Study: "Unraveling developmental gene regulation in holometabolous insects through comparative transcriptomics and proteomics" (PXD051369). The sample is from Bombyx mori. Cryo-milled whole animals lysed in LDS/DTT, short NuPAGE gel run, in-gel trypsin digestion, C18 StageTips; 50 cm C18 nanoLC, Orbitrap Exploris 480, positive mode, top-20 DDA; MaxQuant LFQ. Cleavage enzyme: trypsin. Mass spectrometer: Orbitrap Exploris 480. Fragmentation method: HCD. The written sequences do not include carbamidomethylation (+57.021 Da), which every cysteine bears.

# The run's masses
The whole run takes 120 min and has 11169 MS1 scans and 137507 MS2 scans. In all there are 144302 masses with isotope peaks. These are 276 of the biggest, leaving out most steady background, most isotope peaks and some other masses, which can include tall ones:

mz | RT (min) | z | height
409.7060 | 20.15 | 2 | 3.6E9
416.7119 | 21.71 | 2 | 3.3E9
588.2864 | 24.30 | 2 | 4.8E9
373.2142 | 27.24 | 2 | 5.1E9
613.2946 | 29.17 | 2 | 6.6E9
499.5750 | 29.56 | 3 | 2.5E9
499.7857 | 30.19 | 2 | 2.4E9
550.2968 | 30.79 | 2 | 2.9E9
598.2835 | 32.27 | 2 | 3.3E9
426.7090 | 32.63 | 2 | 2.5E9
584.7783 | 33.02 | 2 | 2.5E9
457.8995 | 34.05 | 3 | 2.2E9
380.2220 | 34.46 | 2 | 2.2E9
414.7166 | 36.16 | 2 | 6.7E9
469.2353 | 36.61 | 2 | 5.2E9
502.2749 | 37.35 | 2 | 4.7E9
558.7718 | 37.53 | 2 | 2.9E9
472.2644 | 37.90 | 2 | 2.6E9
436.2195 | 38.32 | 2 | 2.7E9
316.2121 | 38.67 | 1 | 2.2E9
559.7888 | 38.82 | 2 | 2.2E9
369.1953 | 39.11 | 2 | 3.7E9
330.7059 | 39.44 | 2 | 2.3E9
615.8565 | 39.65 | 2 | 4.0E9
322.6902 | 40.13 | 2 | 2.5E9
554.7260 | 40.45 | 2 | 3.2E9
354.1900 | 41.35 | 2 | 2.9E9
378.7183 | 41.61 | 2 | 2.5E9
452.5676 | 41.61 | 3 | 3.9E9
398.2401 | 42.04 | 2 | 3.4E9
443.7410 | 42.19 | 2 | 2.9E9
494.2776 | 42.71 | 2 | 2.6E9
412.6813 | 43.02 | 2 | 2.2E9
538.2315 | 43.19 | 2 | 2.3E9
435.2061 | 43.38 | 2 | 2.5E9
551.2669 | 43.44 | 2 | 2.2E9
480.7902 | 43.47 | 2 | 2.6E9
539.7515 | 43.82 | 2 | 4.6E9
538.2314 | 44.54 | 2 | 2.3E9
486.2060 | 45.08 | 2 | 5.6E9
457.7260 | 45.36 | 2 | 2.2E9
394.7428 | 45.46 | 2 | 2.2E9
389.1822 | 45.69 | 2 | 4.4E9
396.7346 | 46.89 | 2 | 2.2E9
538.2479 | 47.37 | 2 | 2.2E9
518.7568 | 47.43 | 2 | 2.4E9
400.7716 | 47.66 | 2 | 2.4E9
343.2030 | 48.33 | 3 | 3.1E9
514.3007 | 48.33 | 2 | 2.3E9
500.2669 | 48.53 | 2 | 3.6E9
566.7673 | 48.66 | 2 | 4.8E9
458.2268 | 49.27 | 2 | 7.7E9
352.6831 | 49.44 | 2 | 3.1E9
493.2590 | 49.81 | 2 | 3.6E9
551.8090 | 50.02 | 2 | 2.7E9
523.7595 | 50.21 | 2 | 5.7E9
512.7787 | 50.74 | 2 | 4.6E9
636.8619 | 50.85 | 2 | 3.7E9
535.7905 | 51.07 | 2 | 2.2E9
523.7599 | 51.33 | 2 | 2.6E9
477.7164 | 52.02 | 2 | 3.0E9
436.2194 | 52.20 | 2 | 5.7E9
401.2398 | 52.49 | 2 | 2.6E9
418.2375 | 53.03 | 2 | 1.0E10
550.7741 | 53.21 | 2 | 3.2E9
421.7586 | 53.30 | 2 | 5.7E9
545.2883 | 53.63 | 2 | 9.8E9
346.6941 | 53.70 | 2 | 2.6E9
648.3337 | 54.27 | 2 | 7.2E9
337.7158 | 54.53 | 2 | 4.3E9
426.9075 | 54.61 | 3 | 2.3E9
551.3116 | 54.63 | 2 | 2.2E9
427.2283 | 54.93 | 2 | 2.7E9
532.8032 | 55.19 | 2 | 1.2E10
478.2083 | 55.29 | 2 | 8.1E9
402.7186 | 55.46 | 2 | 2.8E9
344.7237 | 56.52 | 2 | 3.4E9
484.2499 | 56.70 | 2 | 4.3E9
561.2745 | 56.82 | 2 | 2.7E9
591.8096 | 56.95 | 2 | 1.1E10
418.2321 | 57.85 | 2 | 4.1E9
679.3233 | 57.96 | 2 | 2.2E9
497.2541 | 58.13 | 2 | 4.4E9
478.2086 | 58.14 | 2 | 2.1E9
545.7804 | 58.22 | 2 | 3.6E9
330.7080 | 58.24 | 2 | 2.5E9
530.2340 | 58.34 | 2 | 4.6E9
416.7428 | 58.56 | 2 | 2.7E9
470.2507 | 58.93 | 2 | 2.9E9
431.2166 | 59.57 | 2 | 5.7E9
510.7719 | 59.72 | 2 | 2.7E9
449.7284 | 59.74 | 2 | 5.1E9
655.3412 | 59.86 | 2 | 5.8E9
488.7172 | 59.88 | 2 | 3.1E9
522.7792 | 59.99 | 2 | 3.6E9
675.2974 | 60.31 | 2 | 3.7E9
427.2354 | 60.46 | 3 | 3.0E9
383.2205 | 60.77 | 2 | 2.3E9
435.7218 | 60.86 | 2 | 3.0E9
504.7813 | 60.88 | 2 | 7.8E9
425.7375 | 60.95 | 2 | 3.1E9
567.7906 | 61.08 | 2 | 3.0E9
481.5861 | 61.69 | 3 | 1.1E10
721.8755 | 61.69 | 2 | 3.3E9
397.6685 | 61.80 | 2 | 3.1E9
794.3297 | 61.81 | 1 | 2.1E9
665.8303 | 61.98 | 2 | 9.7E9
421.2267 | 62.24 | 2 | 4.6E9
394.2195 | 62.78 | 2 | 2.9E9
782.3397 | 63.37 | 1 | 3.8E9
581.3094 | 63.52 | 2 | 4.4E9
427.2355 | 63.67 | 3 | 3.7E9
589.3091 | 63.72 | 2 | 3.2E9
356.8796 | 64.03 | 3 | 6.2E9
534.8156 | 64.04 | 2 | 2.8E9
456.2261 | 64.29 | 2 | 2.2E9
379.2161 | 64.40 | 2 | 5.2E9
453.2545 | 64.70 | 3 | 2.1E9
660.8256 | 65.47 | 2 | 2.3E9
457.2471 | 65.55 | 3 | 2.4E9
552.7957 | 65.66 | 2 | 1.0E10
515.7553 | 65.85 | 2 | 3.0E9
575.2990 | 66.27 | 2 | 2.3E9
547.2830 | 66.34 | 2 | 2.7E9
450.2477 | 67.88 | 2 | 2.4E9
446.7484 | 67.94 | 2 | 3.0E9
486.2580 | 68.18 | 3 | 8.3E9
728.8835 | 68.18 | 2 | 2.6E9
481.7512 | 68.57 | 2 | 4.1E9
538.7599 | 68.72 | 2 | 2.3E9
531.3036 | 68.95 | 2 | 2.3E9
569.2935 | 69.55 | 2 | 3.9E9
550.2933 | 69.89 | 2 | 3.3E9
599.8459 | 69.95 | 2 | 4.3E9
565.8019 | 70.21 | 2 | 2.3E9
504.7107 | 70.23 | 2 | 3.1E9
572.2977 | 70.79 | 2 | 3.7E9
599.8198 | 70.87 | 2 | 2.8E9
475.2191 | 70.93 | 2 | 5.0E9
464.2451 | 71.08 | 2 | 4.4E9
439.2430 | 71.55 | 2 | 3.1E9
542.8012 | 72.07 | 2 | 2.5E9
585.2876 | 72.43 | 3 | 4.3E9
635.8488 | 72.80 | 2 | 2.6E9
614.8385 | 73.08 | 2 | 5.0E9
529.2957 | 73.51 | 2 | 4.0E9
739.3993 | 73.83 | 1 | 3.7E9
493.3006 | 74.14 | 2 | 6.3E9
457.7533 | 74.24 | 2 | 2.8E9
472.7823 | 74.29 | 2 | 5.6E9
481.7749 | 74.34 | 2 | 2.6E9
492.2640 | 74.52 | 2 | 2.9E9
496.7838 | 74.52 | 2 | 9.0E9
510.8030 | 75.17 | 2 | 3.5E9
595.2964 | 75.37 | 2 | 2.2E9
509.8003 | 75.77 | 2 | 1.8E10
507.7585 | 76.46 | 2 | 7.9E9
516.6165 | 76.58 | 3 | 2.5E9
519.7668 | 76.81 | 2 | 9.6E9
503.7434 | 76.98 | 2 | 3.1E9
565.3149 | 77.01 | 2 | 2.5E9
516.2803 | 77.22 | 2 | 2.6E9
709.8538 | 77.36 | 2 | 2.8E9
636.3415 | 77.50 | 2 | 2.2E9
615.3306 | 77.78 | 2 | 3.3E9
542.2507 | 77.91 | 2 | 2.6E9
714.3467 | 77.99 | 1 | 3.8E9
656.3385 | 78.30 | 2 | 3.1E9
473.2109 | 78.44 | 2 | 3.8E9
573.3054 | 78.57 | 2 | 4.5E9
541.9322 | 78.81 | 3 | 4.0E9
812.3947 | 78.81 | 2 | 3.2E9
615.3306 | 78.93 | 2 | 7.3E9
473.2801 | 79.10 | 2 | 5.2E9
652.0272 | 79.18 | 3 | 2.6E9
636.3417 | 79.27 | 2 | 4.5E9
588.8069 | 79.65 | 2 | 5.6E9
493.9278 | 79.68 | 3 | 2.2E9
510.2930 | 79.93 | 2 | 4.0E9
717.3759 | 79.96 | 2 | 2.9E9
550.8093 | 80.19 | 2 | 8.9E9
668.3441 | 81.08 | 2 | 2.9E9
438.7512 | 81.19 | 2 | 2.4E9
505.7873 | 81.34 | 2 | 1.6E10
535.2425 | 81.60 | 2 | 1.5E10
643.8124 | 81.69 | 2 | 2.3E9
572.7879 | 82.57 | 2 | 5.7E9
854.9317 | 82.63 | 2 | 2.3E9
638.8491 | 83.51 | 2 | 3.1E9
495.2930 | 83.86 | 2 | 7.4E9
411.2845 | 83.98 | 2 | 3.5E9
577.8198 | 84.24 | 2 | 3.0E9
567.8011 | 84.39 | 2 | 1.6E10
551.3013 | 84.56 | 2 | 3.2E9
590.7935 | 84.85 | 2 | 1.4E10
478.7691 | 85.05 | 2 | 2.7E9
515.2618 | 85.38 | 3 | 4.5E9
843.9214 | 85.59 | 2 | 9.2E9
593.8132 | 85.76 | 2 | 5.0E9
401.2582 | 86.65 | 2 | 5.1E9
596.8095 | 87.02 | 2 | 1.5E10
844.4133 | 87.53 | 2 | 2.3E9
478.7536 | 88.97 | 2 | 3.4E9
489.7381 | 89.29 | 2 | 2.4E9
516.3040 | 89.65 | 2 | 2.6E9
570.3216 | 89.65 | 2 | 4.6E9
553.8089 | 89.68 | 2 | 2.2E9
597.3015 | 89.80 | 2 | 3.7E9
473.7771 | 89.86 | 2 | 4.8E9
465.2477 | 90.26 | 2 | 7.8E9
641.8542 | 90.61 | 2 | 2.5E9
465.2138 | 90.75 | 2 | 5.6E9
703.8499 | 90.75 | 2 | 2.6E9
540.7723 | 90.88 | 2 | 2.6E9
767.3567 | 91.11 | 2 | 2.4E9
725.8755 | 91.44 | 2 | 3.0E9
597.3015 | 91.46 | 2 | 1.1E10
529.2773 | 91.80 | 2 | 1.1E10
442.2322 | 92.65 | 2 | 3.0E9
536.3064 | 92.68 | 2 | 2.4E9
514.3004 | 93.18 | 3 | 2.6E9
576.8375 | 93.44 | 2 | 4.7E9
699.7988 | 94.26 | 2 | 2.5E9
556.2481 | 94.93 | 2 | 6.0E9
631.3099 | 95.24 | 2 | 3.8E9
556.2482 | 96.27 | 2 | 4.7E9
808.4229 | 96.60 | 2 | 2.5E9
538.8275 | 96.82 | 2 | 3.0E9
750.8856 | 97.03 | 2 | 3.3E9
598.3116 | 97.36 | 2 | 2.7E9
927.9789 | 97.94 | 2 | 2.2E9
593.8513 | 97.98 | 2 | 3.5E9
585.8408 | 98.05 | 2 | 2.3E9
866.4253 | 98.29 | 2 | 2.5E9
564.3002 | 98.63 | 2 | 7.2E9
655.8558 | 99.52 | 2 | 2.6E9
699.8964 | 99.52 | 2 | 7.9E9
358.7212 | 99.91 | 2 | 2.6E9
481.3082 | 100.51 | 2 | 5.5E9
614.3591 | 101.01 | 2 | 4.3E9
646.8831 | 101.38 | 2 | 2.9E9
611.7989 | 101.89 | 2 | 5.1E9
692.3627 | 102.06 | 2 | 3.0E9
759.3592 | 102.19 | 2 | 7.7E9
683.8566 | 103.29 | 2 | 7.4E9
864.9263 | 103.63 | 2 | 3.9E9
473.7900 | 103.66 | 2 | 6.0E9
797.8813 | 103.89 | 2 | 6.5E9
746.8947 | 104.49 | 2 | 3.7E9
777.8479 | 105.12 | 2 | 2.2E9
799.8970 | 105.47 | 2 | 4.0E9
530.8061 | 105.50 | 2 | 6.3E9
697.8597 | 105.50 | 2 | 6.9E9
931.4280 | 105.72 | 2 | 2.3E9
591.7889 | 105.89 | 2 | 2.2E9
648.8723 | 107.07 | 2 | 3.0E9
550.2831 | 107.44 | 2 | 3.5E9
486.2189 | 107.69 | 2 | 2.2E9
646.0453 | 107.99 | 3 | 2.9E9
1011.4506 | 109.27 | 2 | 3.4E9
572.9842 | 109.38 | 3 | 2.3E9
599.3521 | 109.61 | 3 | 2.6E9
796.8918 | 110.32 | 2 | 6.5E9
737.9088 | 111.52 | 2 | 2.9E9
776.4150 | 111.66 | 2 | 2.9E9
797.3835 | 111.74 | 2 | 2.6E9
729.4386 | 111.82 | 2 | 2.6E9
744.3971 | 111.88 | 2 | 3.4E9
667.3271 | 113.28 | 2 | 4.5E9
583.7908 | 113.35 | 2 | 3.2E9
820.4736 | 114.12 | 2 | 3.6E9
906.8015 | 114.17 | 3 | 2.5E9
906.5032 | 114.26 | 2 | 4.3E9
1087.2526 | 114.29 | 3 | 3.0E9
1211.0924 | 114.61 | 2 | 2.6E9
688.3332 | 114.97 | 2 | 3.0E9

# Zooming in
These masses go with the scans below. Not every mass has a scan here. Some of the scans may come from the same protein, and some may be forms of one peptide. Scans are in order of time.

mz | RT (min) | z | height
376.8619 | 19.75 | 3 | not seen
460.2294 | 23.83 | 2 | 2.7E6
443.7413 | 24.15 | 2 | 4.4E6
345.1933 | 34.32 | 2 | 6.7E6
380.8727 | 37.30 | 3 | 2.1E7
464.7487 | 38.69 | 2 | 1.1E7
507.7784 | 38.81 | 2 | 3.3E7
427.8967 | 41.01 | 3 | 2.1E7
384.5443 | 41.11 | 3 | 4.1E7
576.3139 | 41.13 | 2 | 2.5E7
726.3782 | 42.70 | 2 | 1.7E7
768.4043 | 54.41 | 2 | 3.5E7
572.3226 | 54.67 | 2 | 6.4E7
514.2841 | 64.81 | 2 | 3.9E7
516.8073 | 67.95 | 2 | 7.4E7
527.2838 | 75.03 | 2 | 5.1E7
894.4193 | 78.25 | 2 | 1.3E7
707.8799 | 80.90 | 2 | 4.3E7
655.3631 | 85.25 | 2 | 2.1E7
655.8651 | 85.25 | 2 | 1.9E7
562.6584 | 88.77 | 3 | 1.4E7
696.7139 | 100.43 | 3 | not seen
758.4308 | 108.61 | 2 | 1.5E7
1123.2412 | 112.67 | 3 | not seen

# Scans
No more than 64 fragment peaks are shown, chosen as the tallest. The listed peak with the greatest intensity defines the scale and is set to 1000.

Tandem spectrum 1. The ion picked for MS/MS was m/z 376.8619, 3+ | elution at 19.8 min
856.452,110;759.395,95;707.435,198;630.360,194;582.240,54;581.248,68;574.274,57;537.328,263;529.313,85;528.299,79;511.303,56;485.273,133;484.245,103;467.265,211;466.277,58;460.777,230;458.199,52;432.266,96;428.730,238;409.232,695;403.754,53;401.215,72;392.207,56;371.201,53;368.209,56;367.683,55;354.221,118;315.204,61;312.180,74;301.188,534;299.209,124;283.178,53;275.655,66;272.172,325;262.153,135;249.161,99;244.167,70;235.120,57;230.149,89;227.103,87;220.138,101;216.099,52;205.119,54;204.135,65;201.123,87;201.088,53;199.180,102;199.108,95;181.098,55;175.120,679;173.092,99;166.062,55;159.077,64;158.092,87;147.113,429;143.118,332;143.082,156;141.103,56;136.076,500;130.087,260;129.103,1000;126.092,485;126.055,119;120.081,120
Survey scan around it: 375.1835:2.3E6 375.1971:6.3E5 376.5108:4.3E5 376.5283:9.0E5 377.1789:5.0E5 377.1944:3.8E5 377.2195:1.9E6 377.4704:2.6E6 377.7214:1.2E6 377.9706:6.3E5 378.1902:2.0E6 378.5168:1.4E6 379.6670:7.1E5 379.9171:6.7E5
Top candidate: AAEPETKEPR as its M+1 isotope
Confidence: confident
Source protein: Talin-1 (A0A8R2M506)
Annotation:
ion	m/z
y1	175.120
y2	272.172
y3	401.215
y4	529.313
y5	630.360
y6	759.395
y7	856.452
y7++	428.730
b2	143.082
y1-NH3	158.092
y4-H2O	511.303
y6-H2O++	371.201
y8-H2O++	484.245

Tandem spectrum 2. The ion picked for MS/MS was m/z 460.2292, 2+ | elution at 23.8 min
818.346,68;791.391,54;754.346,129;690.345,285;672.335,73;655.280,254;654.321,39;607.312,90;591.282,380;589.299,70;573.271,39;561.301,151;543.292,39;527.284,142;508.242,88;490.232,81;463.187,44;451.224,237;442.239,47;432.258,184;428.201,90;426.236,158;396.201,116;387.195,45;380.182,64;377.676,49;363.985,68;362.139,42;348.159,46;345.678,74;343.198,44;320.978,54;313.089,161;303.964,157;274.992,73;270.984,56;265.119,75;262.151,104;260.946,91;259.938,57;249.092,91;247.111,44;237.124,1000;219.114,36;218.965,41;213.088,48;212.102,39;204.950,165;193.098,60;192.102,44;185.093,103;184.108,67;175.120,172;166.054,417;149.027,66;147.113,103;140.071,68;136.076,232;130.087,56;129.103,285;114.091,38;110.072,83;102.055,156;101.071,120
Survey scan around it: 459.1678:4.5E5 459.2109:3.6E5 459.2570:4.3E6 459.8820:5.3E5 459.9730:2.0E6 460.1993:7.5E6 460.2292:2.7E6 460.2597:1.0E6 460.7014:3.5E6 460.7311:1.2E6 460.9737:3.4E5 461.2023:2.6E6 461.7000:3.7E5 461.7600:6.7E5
Top candidate: QTEEGLSR
Confidence: confident
Source protein: Talin-1 (A0A8R2M506)
Annotation:
ion	m/z
y1	175.120
y2	262.151
y4	432.258
y5	561.301
y6	690.345
y6++	345.678
y7	791.391
y7++	396.201
y5-H2O	543.292
y6-H2O	672.335
y7-H2O++	387.195
b2-H2O	212.102
b2-NH3	213.088
a1	101.071
prec-H2O++	451.224
immonium E	102.055

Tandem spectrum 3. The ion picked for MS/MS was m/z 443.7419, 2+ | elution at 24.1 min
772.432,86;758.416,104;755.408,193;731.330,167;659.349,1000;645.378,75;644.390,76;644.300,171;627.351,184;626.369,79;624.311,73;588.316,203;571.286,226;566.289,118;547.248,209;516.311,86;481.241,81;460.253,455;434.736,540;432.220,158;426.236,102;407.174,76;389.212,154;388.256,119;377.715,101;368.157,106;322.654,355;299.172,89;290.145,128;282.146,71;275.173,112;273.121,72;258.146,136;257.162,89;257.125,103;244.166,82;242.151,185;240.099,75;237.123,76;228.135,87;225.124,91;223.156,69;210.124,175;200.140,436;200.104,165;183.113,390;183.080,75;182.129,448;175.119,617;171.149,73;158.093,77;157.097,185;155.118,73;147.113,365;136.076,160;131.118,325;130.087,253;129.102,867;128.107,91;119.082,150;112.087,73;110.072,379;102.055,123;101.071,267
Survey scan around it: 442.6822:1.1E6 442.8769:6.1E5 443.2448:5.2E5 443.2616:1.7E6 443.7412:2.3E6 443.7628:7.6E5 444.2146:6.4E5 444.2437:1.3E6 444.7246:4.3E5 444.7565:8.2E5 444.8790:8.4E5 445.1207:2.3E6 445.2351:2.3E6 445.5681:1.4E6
Top candidate: QVAQAVDR
Confidence: confident
Source protein: Talin-1 (A0A8R2M506)
Annotation:
ion	m/z
y1	175.119
y2	290.145
y3	389.212
y4	460.253
y5	588.316
y6	659.349
y7	758.416
b2	228.135
b3	299.172
y1-NH3	158.093
y2-NH3	273.121
y5-NH3	571.286
b2-H2O	210.124
b3-NH3	282.146
b5-NH3	481.241
a1	101.071
a2	200.140
prec-H2O++	434.736
immonium R-NH3	112.087

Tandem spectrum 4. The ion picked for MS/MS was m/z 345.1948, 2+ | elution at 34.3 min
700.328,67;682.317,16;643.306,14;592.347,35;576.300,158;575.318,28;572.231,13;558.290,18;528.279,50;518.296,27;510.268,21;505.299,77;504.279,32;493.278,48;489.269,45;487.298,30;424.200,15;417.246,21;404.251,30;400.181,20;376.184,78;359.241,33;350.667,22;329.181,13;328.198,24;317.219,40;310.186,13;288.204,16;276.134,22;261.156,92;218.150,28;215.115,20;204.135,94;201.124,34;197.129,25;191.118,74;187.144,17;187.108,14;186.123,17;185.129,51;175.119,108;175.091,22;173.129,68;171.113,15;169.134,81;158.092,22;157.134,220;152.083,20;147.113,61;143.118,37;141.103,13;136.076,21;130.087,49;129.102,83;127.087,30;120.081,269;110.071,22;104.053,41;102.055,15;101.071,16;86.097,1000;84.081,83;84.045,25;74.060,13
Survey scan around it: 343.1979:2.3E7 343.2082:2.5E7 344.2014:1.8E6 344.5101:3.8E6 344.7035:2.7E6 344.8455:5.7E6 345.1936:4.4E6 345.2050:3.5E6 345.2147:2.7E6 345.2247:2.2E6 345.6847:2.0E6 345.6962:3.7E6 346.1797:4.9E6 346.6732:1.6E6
Top candidate: ISIDGGK
Confidence: fairly confident
Source protein: Talin-1 (A0A8R2M506)
Annotation:
ion	m/z
y1	147.113
y2	204.135
y3	261.156
y4	376.184
y5	489.269
y6	576.300
b2	201.124
y1-H2O	129.102
y1-NH3	130.087
y2-H2O	186.123
y2-NH3	187.108
y6-H2O	558.290
a2	173.129
immonium K-NH3	84.081
immonium L/I	86.097

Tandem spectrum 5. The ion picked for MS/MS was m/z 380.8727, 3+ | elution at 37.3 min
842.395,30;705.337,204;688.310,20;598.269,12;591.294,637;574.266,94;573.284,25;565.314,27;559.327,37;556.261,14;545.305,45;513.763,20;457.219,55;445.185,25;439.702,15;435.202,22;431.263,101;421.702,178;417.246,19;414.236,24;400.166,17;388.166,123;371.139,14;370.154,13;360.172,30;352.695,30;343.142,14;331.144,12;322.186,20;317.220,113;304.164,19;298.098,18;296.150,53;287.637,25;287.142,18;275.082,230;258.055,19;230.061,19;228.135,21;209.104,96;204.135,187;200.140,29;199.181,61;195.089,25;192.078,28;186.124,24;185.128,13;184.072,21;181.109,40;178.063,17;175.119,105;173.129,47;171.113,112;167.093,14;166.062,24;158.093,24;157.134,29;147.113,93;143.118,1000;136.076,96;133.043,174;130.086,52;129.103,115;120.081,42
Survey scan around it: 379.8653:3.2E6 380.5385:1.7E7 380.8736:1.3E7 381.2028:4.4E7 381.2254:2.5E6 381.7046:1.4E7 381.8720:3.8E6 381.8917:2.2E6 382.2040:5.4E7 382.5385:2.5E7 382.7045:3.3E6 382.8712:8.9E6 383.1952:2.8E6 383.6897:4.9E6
Top candidate: LLAHCQLER as its M+1 isotope
Confidence: confident
Source protein: Talin-1 (A0A8R2M506)
Annotation:
ion	m/z
y1	175.119
y2	304.164
y3	417.246
y4	545.305
y5	705.337
y6	842.395
y6++	421.702
y7++	457.219
y8++	513.763
y1-NH3	158.093
y5-NH3	688.310
a2	199.181
immonium C(cam)	133.043

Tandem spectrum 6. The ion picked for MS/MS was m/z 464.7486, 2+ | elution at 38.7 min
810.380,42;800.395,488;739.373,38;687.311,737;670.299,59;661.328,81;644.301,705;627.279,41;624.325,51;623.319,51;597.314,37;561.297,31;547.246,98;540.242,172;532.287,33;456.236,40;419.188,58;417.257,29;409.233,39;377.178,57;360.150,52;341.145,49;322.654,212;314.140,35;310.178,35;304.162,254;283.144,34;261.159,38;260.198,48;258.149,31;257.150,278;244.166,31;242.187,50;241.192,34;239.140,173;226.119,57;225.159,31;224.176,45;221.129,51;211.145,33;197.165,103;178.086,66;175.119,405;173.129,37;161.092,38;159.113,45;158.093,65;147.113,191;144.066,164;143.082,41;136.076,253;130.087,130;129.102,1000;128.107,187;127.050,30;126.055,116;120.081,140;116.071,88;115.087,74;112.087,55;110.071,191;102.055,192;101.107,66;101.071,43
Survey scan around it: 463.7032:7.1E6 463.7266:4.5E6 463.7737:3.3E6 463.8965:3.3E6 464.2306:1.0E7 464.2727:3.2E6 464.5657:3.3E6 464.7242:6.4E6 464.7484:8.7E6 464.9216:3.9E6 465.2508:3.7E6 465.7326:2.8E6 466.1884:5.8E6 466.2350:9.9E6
Top candidate: KLFYSDR
Confidence: confident
Source protein: Talin-1 (A0A8R2M506)
Annotation:
ion	m/z
y1	175.119
y3	377.178
y4	540.242
y5	687.311
y6	800.395
b2	242.187
y1-NH3	158.093
y3-NH3	360.150
b2-H2O	224.176
b2-NH3	225.159
a1	101.107
prec-NH3++	456.236
immonium R-NH3	112.087
immonium F	120.081
immonium Y	136.076

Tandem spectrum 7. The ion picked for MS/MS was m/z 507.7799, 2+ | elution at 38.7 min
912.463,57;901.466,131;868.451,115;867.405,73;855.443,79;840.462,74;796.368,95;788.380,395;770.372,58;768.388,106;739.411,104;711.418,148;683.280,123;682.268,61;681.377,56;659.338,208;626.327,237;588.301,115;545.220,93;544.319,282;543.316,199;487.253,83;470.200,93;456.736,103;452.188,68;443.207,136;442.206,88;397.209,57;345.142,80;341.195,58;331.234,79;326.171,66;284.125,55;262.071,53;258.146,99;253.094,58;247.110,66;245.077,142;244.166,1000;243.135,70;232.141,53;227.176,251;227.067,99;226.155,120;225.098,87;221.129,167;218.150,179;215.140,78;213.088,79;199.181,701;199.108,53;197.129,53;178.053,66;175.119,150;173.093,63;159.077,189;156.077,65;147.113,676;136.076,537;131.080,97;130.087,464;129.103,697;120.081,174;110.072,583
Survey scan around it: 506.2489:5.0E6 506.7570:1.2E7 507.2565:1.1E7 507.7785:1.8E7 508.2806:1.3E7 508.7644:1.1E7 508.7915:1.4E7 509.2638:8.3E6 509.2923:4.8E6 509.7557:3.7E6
Top candidate: ILEATAGDPK
Confidence: confident
Source protein: Talin-1 (A0A8R2M506)
Annotation:
ion	m/z
y1	147.113
y2	244.166
y5	487.253
y6	588.301
y7	659.338
y8	788.380
y9	901.466
b2	227.176
b9	868.451
y1-H2O	129.103
y1-NH3	130.087
y2-H2O	226.155
y8-H2O	770.372
a2	199.181
internal TAGD	345.142

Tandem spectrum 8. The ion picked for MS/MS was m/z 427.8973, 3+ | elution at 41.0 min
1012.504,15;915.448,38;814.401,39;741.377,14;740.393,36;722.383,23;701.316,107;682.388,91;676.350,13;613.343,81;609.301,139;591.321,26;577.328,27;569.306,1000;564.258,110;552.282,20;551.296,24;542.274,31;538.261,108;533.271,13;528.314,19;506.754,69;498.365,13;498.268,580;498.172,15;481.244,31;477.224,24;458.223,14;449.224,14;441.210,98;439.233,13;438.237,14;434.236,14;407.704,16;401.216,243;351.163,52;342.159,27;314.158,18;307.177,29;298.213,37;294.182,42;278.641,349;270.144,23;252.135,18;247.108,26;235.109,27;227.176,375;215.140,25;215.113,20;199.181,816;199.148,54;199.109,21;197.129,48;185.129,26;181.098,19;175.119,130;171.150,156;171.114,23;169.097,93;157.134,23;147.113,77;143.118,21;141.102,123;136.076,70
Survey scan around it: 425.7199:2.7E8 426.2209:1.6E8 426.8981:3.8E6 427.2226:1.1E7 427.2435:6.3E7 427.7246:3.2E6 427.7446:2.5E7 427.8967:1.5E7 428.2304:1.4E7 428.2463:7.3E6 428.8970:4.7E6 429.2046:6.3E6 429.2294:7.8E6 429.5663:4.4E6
Top candidate: VVAPTLHSAACR
Confidence: confident
Source protein: Talin-1 (A0A8R2M506)
Annotation:
ion	m/z
y1	175.119
y4	477.224
y5	564.258
y6	701.316
y6++	351.163
y7	814.401
y7++	407.704
y8	915.448
y8++	458.223
y9	1012.504
y9++	506.754
y10++	542.274
b2	199.148
y6-H2O++	342.159
y8-H2O++	449.224
y10-H2O++	533.271
a2	171.150

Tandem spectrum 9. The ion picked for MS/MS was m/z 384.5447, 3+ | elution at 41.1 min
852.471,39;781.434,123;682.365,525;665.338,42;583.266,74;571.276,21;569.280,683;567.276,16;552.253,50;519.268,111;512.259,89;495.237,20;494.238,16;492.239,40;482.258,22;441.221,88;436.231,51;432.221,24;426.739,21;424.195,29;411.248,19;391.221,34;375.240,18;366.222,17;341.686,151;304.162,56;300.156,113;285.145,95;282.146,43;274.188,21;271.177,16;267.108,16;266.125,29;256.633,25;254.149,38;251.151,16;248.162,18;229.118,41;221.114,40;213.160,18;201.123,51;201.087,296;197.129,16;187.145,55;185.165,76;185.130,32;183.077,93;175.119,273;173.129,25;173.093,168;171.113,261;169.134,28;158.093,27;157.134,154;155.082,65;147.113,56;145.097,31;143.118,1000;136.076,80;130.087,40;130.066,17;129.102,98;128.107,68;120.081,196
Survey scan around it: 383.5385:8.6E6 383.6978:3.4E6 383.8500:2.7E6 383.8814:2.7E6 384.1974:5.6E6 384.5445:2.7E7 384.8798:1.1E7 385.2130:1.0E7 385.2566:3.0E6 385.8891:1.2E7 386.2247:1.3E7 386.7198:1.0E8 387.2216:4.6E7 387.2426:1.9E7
Top candidate: AVEAVLGAHER
Confidence: confident
Source protein: Talin-1 (A0A8R2M506)
Annotation:
ion	m/z
y1	175.119
y2	304.162
y3	441.221
y3++	221.114
y4	512.259
y4++	256.633
y5	569.280
y5++	285.145
y6	682.365
y6++	341.686
y7	781.434
y7++	391.221
y8	852.471
y8++	426.739
b2	171.113
b3	300.156
y1-NH3	158.093
y3-NH3	424.195
y4-NH3	495.237
y5-NH3	552.253
y6-NH3	665.338
y9-H2O++	482.258
b3-H2O	282.146
a2	143.118
internal EA-CO	173.093
internal EA-H2O	183.077
internal VL-CO	185.165
internal EA	201.087
internal VE-CO	201.123
internal VL	213.160
internal VE	229.118
internal GAH	266.125
internal HE	267.108

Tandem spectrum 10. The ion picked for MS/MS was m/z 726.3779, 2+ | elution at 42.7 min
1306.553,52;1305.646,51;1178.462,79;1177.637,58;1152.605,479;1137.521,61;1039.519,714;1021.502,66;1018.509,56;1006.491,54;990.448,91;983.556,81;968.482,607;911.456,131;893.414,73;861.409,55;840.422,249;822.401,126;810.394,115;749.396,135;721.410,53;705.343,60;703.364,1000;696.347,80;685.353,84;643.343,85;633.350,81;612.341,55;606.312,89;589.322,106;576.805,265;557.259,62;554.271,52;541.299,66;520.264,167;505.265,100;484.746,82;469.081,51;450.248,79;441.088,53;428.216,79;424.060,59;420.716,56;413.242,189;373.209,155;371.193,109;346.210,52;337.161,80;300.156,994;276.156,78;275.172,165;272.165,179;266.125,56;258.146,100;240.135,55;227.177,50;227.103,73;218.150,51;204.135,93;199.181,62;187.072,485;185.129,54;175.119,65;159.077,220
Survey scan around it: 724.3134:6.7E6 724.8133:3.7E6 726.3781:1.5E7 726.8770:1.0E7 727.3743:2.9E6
Top candidate: DAILAGAHPTTQEK
Confidence: confident
Source protein: Talin-1 (A0A8R2M506)
Annotation:
ion	m/z
y2	276.156
y4	505.265
y5	606.312
y6	703.364
y7	840.422
y7++	420.716
y8	911.456
y9	968.482
y9++	484.746
y10	1039.519
y10++	520.264
y11	1152.605
y11++	576.805
y12++	633.350
b2	187.072
b3	300.156
b4	413.242
b6	541.299
b7	612.341
b8	749.396
b13	1305.646
y2-H2O	258.146
y6-H2O	685.353
y10-H2O	1021.502
a2	159.077
internal AI	185.129
internal IL-CO	199.181
internal IL	227.177
internal GAH	266.125
internal AGAH	337.161
internal PTTQ	428.216
internal PTTQE	557.259

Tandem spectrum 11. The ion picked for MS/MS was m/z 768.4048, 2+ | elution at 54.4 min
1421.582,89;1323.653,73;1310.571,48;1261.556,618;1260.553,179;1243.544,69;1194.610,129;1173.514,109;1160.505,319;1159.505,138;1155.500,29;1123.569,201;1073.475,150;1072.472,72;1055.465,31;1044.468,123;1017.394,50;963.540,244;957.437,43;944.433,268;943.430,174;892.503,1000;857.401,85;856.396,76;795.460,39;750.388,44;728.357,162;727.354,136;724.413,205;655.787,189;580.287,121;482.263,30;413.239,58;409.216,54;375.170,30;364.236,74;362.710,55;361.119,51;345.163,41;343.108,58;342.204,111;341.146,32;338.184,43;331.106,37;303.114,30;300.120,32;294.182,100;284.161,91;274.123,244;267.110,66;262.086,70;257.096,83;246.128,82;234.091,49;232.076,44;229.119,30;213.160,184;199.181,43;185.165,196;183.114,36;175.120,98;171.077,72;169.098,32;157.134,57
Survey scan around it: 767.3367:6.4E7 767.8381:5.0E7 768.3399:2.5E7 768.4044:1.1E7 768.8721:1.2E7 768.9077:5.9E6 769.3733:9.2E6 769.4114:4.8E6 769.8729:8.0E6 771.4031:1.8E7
Top candidate: LVEACAPAPAAAAPAR
Confidence: confident
Source protein: Talin-1 (A0A8R2M506)
Annotation:
ion	m/z
y1	175.120
y8	724.413
y8++	362.710
y10	892.503
y11	963.540
y12	1123.569
y13	1194.610
y14	1323.653
b2	213.160
b3	342.204
b4	413.239
a2	185.165
internal ACA	303.114
internal EAC-H2O	343.108
internal EAC	361.119
Probable second peptide in the scan: ICTSESEFGNAYR/2 at m/z 767.34, with b2 274.123, y2 338.184, b3 375.170, y5 580.287, y6 727.354, y7 856.396, y8 943.430, y9 1072.472, y10 1159.505, y11 1260.553

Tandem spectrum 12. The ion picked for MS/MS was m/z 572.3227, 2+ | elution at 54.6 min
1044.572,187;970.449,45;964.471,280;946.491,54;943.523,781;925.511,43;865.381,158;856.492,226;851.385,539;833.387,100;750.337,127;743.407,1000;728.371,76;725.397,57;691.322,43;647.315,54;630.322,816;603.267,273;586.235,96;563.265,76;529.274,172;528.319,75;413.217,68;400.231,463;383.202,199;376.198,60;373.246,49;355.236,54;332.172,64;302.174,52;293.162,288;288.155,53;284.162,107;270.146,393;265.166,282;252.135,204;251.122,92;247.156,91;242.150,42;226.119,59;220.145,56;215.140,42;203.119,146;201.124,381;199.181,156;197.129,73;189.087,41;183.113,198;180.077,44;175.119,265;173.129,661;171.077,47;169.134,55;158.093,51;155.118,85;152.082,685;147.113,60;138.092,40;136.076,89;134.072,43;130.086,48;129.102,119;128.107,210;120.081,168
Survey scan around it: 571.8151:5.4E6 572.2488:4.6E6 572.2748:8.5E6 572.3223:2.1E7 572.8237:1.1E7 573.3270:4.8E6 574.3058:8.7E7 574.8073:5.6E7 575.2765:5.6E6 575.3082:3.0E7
Top candidate: VTSILTEPQR
Confidence: confident
Source protein: Talin-1 (A0A8R2M506)
Annotation:
ion	m/z
y1	175.119
y3	400.231
y4	529.274
y5	630.322
y6	743.407
y7	856.492
y8	943.523
y9	1044.572
b2	201.124
b3	288.155
y1-NH3	158.093
y3-NH3	383.202
y6-H2O	725.397
y8-H2O	925.511
b2-H2O	183.113
b3-H2O	270.146
a2	173.129
internal TS-H2O	171.077
internal TS	189.087
internal LT-H2O	197.129
internal LT	215.140
internal PQ	226.119
internal TSI-H2O	284.162
internal TSI	302.174

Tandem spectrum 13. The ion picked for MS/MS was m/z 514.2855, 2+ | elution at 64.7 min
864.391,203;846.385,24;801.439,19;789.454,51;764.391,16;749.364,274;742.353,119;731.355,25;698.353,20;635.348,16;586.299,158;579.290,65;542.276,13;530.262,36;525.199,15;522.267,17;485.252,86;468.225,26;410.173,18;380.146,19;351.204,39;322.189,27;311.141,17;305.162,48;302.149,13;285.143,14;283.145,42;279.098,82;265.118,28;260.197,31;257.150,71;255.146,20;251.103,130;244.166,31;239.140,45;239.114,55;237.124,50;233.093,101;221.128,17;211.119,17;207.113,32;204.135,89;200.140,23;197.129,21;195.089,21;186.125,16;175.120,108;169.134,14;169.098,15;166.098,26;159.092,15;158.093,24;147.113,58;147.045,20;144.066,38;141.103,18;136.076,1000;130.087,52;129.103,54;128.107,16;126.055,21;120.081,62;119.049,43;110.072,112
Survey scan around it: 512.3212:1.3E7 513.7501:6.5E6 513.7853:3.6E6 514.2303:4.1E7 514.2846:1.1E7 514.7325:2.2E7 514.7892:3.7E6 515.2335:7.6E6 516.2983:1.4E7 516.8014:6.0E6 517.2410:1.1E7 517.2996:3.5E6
Top candidate: HTPGFLDLK
Confidence: tentative
Alternative assignments: LINTTYFR [doubtful]
The fragments do not clearly separate these candidates.
Source protein: Talin-1 (A0A8R2M506), if the peptide is right
Annotation for the leading candidate:
ion	m/z
y1	147.113
y2	260.197
y7	789.454
b2	239.114
y1-H2O	129.103
y1-NH3	130.087
a2	211.119
immonium H	110.072
immonium F	120.081

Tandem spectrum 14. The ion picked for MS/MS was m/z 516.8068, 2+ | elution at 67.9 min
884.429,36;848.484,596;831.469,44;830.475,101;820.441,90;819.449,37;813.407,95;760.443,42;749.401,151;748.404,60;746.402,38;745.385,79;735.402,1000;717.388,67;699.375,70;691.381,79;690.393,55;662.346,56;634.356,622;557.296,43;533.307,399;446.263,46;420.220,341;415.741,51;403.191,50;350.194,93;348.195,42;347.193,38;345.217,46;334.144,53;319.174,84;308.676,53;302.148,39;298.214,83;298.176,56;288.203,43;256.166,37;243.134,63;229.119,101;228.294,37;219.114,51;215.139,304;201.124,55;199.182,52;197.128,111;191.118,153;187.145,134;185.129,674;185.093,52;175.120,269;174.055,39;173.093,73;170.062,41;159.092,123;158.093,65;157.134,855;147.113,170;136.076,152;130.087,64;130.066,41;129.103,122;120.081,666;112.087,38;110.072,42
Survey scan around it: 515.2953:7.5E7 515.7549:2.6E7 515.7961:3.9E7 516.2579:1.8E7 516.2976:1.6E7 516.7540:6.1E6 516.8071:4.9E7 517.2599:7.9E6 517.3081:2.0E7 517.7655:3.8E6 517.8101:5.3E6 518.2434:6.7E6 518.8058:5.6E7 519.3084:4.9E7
Top candidate: ALLTTITSGR
Confidence: confident
Source protein: Talin-1 (A0A8R2M506)
Annotation:
ion	m/z
y1	175.120
y3	319.174
y4	420.220
y5	533.307
y6	634.356
y7	735.402
y8	848.484
b2	185.129
b3	298.214
y1-NH3	158.093
y3-NH3	302.148
y4-NH3	403.191
y6-H2O++	308.676
y7-H2O	717.388
y8-H2O	830.475
y8-NH3	831.469
y8-H2O++	415.741
a2	157.134
internal LT-CO	187.145
internal LT-H2O	197.128
internal LT	215.139
immonium R-NH3	112.087

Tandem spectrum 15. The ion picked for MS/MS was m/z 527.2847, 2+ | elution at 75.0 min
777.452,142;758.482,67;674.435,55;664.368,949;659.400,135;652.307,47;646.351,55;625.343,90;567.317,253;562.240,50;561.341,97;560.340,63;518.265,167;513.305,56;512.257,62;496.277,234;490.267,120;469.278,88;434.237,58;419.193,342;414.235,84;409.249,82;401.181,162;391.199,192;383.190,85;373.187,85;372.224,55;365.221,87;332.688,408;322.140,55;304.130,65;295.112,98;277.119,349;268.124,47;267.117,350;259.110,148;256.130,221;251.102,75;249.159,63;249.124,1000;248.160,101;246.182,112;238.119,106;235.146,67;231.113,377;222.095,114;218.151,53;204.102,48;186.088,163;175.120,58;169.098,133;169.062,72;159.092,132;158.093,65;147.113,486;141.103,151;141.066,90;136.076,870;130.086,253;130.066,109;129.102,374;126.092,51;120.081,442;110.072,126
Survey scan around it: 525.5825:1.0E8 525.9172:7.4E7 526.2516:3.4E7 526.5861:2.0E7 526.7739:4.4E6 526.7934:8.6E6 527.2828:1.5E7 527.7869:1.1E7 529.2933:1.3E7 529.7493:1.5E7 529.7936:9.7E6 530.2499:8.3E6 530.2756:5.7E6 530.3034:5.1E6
Top candidate: EFLPASYVK
Confidence: confident
Source protein: Talin-1 (A0A8R2M506)
Annotation:
ion	m/z
y1	147.113
y2	246.182
y3	409.249
y4	496.277
y5	567.317
y6	664.368
y6++	332.688
y7	777.452
b2	277.119
y1-H2O	129.102
y1-NH3	130.086
y6-H2O	646.351
b2-H2O	259.110
a2	249.124
internal PA-CO	141.103
internal PA	169.098
internal PAS-H2O	238.119
internal SY	251.102
internal PAS	256.130
internal ASY-H2O	304.130
internal ASY	322.140
internal PASY	419.193
internal PASYV	518.265
immonium F	120.081
immonium Y	136.076

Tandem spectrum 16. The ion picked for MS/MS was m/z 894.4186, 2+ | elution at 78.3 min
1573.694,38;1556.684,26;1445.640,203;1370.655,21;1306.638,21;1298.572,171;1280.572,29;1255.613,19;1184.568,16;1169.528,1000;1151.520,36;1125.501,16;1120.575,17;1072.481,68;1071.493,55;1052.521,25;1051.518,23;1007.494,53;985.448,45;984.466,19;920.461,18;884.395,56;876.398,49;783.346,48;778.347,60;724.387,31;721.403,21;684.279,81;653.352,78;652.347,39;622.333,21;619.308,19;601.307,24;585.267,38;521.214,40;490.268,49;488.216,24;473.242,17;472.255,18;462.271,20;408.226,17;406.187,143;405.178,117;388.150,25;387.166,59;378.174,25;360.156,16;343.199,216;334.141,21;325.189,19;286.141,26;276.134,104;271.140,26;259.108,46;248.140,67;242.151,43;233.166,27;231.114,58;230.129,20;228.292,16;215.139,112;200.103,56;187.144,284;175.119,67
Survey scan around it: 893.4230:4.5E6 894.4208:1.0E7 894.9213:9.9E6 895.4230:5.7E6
Top candidate: TIQFEPSTTVYDACR
Confidence: confident
Source protein: Talin-1 (A0A8R2M506)
Annotation:
ion	m/z
y1	175.119
y3	406.187
y4	521.214
y5	684.279
y6	783.346
y7	884.395
y8	985.448
y9	1072.481
y10	1169.528
y10++	585.267
y11	1298.572
y12	1445.640
y13	1573.694
b2	215.139
b3	343.199
b4	490.268
b5	619.308
y10-H2O	1151.520
y13-NH3	1556.684
y13-H2O++	778.347
b3-H2O	325.189
b4-H2O	472.255
b4-NH3	473.242
a2	187.144
a4	462.271
internal IQ	242.151
internal QF-CO	248.140
internal QF	276.134
internal PST	286.141
internal QFE-H2O	387.166
internal QFE	405.178

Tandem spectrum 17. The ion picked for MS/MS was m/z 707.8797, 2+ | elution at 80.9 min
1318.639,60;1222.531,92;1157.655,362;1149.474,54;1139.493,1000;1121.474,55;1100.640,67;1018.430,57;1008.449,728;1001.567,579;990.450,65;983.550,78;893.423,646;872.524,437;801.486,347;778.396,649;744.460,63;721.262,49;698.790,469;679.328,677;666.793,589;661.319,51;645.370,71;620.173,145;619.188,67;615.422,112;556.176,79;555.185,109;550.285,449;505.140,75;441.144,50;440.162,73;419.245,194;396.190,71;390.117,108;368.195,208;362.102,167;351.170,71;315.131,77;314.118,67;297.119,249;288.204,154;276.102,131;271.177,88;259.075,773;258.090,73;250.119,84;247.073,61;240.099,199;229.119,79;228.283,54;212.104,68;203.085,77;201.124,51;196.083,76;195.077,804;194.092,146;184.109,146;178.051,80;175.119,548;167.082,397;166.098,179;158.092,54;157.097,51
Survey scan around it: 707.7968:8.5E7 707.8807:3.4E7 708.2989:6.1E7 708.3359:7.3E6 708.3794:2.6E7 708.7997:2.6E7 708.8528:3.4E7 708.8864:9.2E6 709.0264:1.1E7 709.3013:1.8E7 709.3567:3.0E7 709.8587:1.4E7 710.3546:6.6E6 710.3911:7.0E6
Top candidate: EQGVEAGETLLLR
Confidence: confident
Source protein: Talin-1 (A0A8R2M506)
Annotation:
ion	m/z
y1	175.119
y2	288.204
y5	615.422
y6	744.460
y7	801.486
y8	872.524
y9	1001.567
y10	1100.640
y11	1157.655
b3	315.131
y1-NH3	158.092
y2-NH3	271.177
y9-H2O	983.550
b2-H2O	240.099
b3-H2O	297.119
b4-H2O	396.190
Probable second peptide in the scan: QM(ox)MDDVEMMIR/2 at m/z 707.79, with b2 276.102, y3 419.245, y4 550.285, y5 679.328, y6 778.396, y7 893.423, y8 1008.449, y9 1139.493

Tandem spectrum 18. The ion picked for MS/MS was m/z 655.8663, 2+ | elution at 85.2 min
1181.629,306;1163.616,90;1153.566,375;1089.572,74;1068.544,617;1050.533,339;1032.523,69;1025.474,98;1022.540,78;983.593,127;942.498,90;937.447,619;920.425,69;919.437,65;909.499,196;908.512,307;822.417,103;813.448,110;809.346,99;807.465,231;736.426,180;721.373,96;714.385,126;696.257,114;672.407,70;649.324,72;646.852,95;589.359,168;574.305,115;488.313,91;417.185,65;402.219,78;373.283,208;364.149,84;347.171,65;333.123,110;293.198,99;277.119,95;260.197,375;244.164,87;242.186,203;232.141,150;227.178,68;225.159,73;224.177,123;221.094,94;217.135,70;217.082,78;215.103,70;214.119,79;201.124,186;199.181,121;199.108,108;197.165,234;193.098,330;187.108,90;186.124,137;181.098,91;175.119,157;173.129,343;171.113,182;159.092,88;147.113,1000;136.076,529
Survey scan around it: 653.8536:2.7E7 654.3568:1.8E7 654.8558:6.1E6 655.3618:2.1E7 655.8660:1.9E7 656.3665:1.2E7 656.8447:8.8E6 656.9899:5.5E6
Top candidate: KLCTAFTDLLK as its M+1 isotope
Confidence: confident
Source protein: Talin-1 (A0A8R2M506)
Annotation:
ion	m/z
y1	147.113
y2	260.197
y3	373.283
y4	488.313
y5	589.359
y6	736.426
y7	807.465
y8	908.512
y9	1068.544
y10	1181.629
b2	242.186
b3	402.219
b5	574.305
b6	721.373
b7	822.417
b8	937.447
b9	1050.533
b10	1163.616
b2-H2O	224.177
b2-NH3	225.159
b8-H2O	919.437
b8-NH3	920.425
b9-H2O	1032.523
a9	1022.540
prec-NH3++	646.852
internal LL-CO	199.181
internal TD	217.082
internal LL	227.178
internal CTA	333.123
internal FTD	364.149

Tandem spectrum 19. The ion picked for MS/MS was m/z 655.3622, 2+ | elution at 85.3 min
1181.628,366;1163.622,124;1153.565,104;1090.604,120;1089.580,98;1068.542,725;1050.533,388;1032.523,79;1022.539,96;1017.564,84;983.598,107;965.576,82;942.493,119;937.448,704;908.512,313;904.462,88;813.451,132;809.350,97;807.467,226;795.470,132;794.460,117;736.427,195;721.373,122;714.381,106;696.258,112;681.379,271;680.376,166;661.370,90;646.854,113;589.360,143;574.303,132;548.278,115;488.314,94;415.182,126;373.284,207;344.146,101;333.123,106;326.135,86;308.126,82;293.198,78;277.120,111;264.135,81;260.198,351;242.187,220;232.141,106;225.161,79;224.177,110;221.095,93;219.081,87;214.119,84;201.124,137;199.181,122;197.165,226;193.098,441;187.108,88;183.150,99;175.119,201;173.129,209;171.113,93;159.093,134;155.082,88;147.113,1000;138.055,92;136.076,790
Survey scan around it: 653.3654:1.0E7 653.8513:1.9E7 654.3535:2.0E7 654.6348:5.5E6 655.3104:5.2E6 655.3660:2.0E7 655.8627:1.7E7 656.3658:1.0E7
Top candidate: KLCTAFTDLLK
Confidence: confident
Source protein: Talin-1 (A0A8R2M506)
Annotation:
ion	m/z
y1	147.113
y2	260.198
y3	373.284
y4	488.314
y5	589.360
y6	736.427
y7	807.467
y8	908.512
y9	1068.542
y10	1181.628
b2	242.187
b5	574.303
b6	721.373
b8	937.448
b9	1050.533
b10	1163.622
b2-H2O	224.177
b2-NH3	225.161
b9-H2O	1032.523
a9	1022.539
prec-NH3++	646.854
internal CTA	333.123

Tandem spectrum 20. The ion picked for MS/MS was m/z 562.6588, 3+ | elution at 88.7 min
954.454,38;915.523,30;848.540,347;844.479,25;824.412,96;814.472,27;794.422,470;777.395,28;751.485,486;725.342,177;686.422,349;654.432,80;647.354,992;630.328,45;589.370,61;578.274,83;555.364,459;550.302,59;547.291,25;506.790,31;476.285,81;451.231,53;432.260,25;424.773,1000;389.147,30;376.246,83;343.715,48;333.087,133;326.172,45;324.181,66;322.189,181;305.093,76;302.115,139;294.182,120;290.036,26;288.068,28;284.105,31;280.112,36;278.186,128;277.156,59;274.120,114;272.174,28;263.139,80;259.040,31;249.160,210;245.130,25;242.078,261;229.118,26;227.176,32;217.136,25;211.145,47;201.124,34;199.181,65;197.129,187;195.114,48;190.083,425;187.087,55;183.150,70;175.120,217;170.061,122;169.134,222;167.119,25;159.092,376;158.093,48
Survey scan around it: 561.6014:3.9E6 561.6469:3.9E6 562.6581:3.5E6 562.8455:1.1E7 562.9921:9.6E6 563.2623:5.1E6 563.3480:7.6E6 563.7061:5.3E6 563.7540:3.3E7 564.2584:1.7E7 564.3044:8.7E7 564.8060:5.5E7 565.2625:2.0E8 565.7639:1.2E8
Top candidate: TKEILQTWPLTTVR
Confidence: fairly confident
Source protein: Talin-1 (A0A8R2M506)
Annotation:
ion	m/z
y1	175.120
y4	476.285
y5	589.370
y6	686.422
y6++	343.715
b7	814.472
y1-NH3	158.093
immonium W	159.092

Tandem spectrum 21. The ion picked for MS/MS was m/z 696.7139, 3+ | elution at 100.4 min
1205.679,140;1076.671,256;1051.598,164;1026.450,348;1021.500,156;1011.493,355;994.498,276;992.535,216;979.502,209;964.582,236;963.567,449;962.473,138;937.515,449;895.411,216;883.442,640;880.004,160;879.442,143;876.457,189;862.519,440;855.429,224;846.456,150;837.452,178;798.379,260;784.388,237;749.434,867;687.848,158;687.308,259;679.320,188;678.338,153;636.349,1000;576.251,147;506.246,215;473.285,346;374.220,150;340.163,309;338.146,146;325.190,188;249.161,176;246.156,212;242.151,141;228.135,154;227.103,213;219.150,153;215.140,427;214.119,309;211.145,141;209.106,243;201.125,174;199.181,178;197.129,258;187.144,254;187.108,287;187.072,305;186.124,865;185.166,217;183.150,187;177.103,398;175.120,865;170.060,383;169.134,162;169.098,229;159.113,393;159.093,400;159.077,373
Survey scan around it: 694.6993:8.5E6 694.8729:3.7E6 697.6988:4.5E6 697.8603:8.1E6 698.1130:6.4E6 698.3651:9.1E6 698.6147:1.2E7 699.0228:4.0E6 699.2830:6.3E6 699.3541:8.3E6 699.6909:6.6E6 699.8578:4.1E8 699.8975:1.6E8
Top candidate: NVDSRDPVQLTLLYVQAR as its M+1 isotope
Confidence: confident
Source protein: Talin-1 (A0A8R2M506)
Annotation:
ion	m/z
y1	175.120
y2	246.156
y3	374.220
y4	473.285
y5	636.349
y6	749.434
y7	862.519
y8	963.567
y15++	880.004
y16++	937.515
b2	214.119
b6	687.308
b9	1011.493
b9++	506.246
a2	186.124
internal PV-CO	169.134
internal LT-CO	187.144
internal PV	197.129
internal LT	215.140
internal VQ	228.135
internal QL	242.151
internal PVQ	325.190

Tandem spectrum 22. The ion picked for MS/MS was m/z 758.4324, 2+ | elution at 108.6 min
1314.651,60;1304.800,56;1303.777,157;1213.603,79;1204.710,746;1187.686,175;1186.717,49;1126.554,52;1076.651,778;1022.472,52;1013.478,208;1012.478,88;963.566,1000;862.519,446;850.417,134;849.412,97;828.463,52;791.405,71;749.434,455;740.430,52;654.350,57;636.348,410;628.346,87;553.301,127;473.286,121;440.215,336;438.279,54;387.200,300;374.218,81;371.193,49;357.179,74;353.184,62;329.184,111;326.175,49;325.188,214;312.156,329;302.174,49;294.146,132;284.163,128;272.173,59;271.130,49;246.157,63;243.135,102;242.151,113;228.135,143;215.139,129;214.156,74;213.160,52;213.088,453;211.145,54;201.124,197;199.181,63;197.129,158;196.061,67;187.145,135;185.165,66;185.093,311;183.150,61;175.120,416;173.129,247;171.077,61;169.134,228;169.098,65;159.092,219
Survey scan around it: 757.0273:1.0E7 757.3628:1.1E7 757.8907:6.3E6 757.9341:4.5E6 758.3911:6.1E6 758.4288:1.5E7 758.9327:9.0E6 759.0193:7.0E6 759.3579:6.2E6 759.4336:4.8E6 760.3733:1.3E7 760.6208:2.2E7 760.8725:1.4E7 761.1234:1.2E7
Top candidate: DPVQLTLLYVQAR
Confidence: confident
Source protein: Talin-1 (A0A8R2M506)
Annotation:
ion	m/z
y1	175.120
y2	246.157
y3	374.218
y4	473.286
y5	636.348
y6	749.434
y7	862.519
y8	963.566
y9	1076.651
y10	1204.710
y11	1303.777
b2	213.088
b3	312.156
b4	440.215
b5	553.301
b6	654.350
y10-NH3	1187.686
b3-H2O	294.146
a2	185.093
a3	284.163
internal PV-CO	169.134
internal LT-CO	187.145
internal PV	197.129
internal QL-CO	214.156
internal LT	215.139
internal VQ	228.135
internal QL	242.151
internal PVQ	325.188
Probable second peptide in the scan: SLTSLYSFIDPDR/2 at m/z 757.38, with b2 201.124, b3 302.174, y3 387.200, y7 849.412, y8 1012.478

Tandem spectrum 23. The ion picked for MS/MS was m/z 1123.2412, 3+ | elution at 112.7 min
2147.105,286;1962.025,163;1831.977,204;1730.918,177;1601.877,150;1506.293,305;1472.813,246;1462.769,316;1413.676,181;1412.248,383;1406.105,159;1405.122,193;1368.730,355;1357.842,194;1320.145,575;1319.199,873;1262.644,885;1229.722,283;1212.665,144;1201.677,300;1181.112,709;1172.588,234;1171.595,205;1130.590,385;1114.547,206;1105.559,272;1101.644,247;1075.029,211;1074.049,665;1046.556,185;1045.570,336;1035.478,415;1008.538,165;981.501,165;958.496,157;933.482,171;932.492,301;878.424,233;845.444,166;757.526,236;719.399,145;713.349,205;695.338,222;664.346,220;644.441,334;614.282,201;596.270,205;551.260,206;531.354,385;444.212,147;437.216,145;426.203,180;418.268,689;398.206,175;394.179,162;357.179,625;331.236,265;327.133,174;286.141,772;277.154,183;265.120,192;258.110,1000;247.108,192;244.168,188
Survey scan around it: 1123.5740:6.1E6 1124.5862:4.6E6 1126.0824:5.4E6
Top candidate: VGEASTSVLYTIGEETEEDKQTQDILLSLAK
Confidence: confident
Source protein: Talin-1 (A0A8R2M506)
Annotation:
ion	m/z
y3	331.236
y4	418.268
y5	531.354
y6	644.441
y7	757.526
y10	1101.644
y11	1229.722
y13	1472.813
y14	1601.877
y15	1730.918
y16	1831.977
y19	2147.105
y19++	1074.049
y20++	1130.590
y21++	1181.112
y22++	1262.644
y23++	1319.199
y24++	1368.730
y25++	1412.248
y26++	1462.769
y27++	1506.293
b3	286.141
b4	357.179
b5	444.212
y21-NH3++	1172.588
b5-H2O	426.203
b7-H2O	614.282
b8-H2O	713.349
internal YT-H2O	247.108
internal GEA	258.110
internal YT	265.120
internal LY	277.154

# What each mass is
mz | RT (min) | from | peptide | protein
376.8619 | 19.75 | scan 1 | AAEPETKEPR as its M+1 isotope | Talin-1 (A0A8R2M506)
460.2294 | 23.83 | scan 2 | QTEEGLSR | Talin-1 (A0A8R2M506)
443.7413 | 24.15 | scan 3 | QVAQAVDR | Talin-1 (A0A8R2M506)
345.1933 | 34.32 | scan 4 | ISIDGGK | Talin-1 (A0A8R2M506)
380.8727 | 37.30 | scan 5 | LLAHCQLER as its M+1 isotope | Talin-1 (A0A8R2M506)
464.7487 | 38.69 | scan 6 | KLFYSDR | Talin-1 (A0A8R2M506)
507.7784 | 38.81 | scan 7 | ILEATAGDPK | Talin-1 (A0A8R2M506)
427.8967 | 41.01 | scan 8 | VVAPTLHSAACR | Talin-1 (A0A8R2M506)
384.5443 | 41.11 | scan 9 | AVEAVLGAHER | Talin-1 (A0A8R2M506)
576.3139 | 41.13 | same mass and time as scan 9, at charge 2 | AVEAVLGAHER | Talin-1 (A0A8R2M506)
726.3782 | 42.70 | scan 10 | DAILAGAHPTTQEK | Talin-1 (A0A8R2M506)
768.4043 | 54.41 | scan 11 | LVEACAPAPAAAAPAR | Talin-1 (A0A8R2M506)
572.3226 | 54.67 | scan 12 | VTSILTEPQR | Talin-1 (A0A8R2M506)
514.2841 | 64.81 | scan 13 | HTPGFLDLK (only a guess) | Talin-1 (A0A8R2M506), if the peptide is right
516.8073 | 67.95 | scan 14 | ALLTTITSGR | Talin-1 (A0A8R2M506)
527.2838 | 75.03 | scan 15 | EFLPASYVK | Talin-1 (A0A8R2M506)
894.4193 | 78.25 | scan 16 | TIQFEPSTTVYDACR | Talin-1 (A0A8R2M506)
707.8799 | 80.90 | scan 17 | EQGVEAGETLLLR | Talin-1 (A0A8R2M506)
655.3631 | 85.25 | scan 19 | KLCTAFTDLLK | Talin-1 (A0A8R2M506)
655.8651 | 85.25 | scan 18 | KLCTAFTDLLK as its M+1 isotope | Talin-1 (A0A8R2M506)
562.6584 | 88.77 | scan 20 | TKEILQTWPLTTVR | Talin-1 (A0A8R2M506)
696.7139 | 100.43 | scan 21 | NVDSRDPVQLTLLYVQAR as its M+1 isotope | Talin-1 (A0A8R2M506)
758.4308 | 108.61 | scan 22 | DPVQLTLLYVQAR | Talin-1 (A0A8R2M506)
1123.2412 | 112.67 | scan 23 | VGEASTSVLYTIGEETEEDKQTQDILLSLAK | Talin-1 (A0A8R2M506)

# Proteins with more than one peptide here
- Scans 1, 2, 3, 4, 5, 6, 7, 8, 9, 10, 11, 12, 14, 15, 16, 17, 18, 19, 20, 21, 22 and 23: 21 peptides of Talin-1 (A0A8R2M506). These scans cover residues 8-14, 18-32, 38-47, 191-203, 205-243, 273-281, 354-367, 507-526, 531-538, 635-655, 665-695, 745-756, 765-788, 805-813 and 823-833 of its 3601 residues. Scan 13 may belong here too.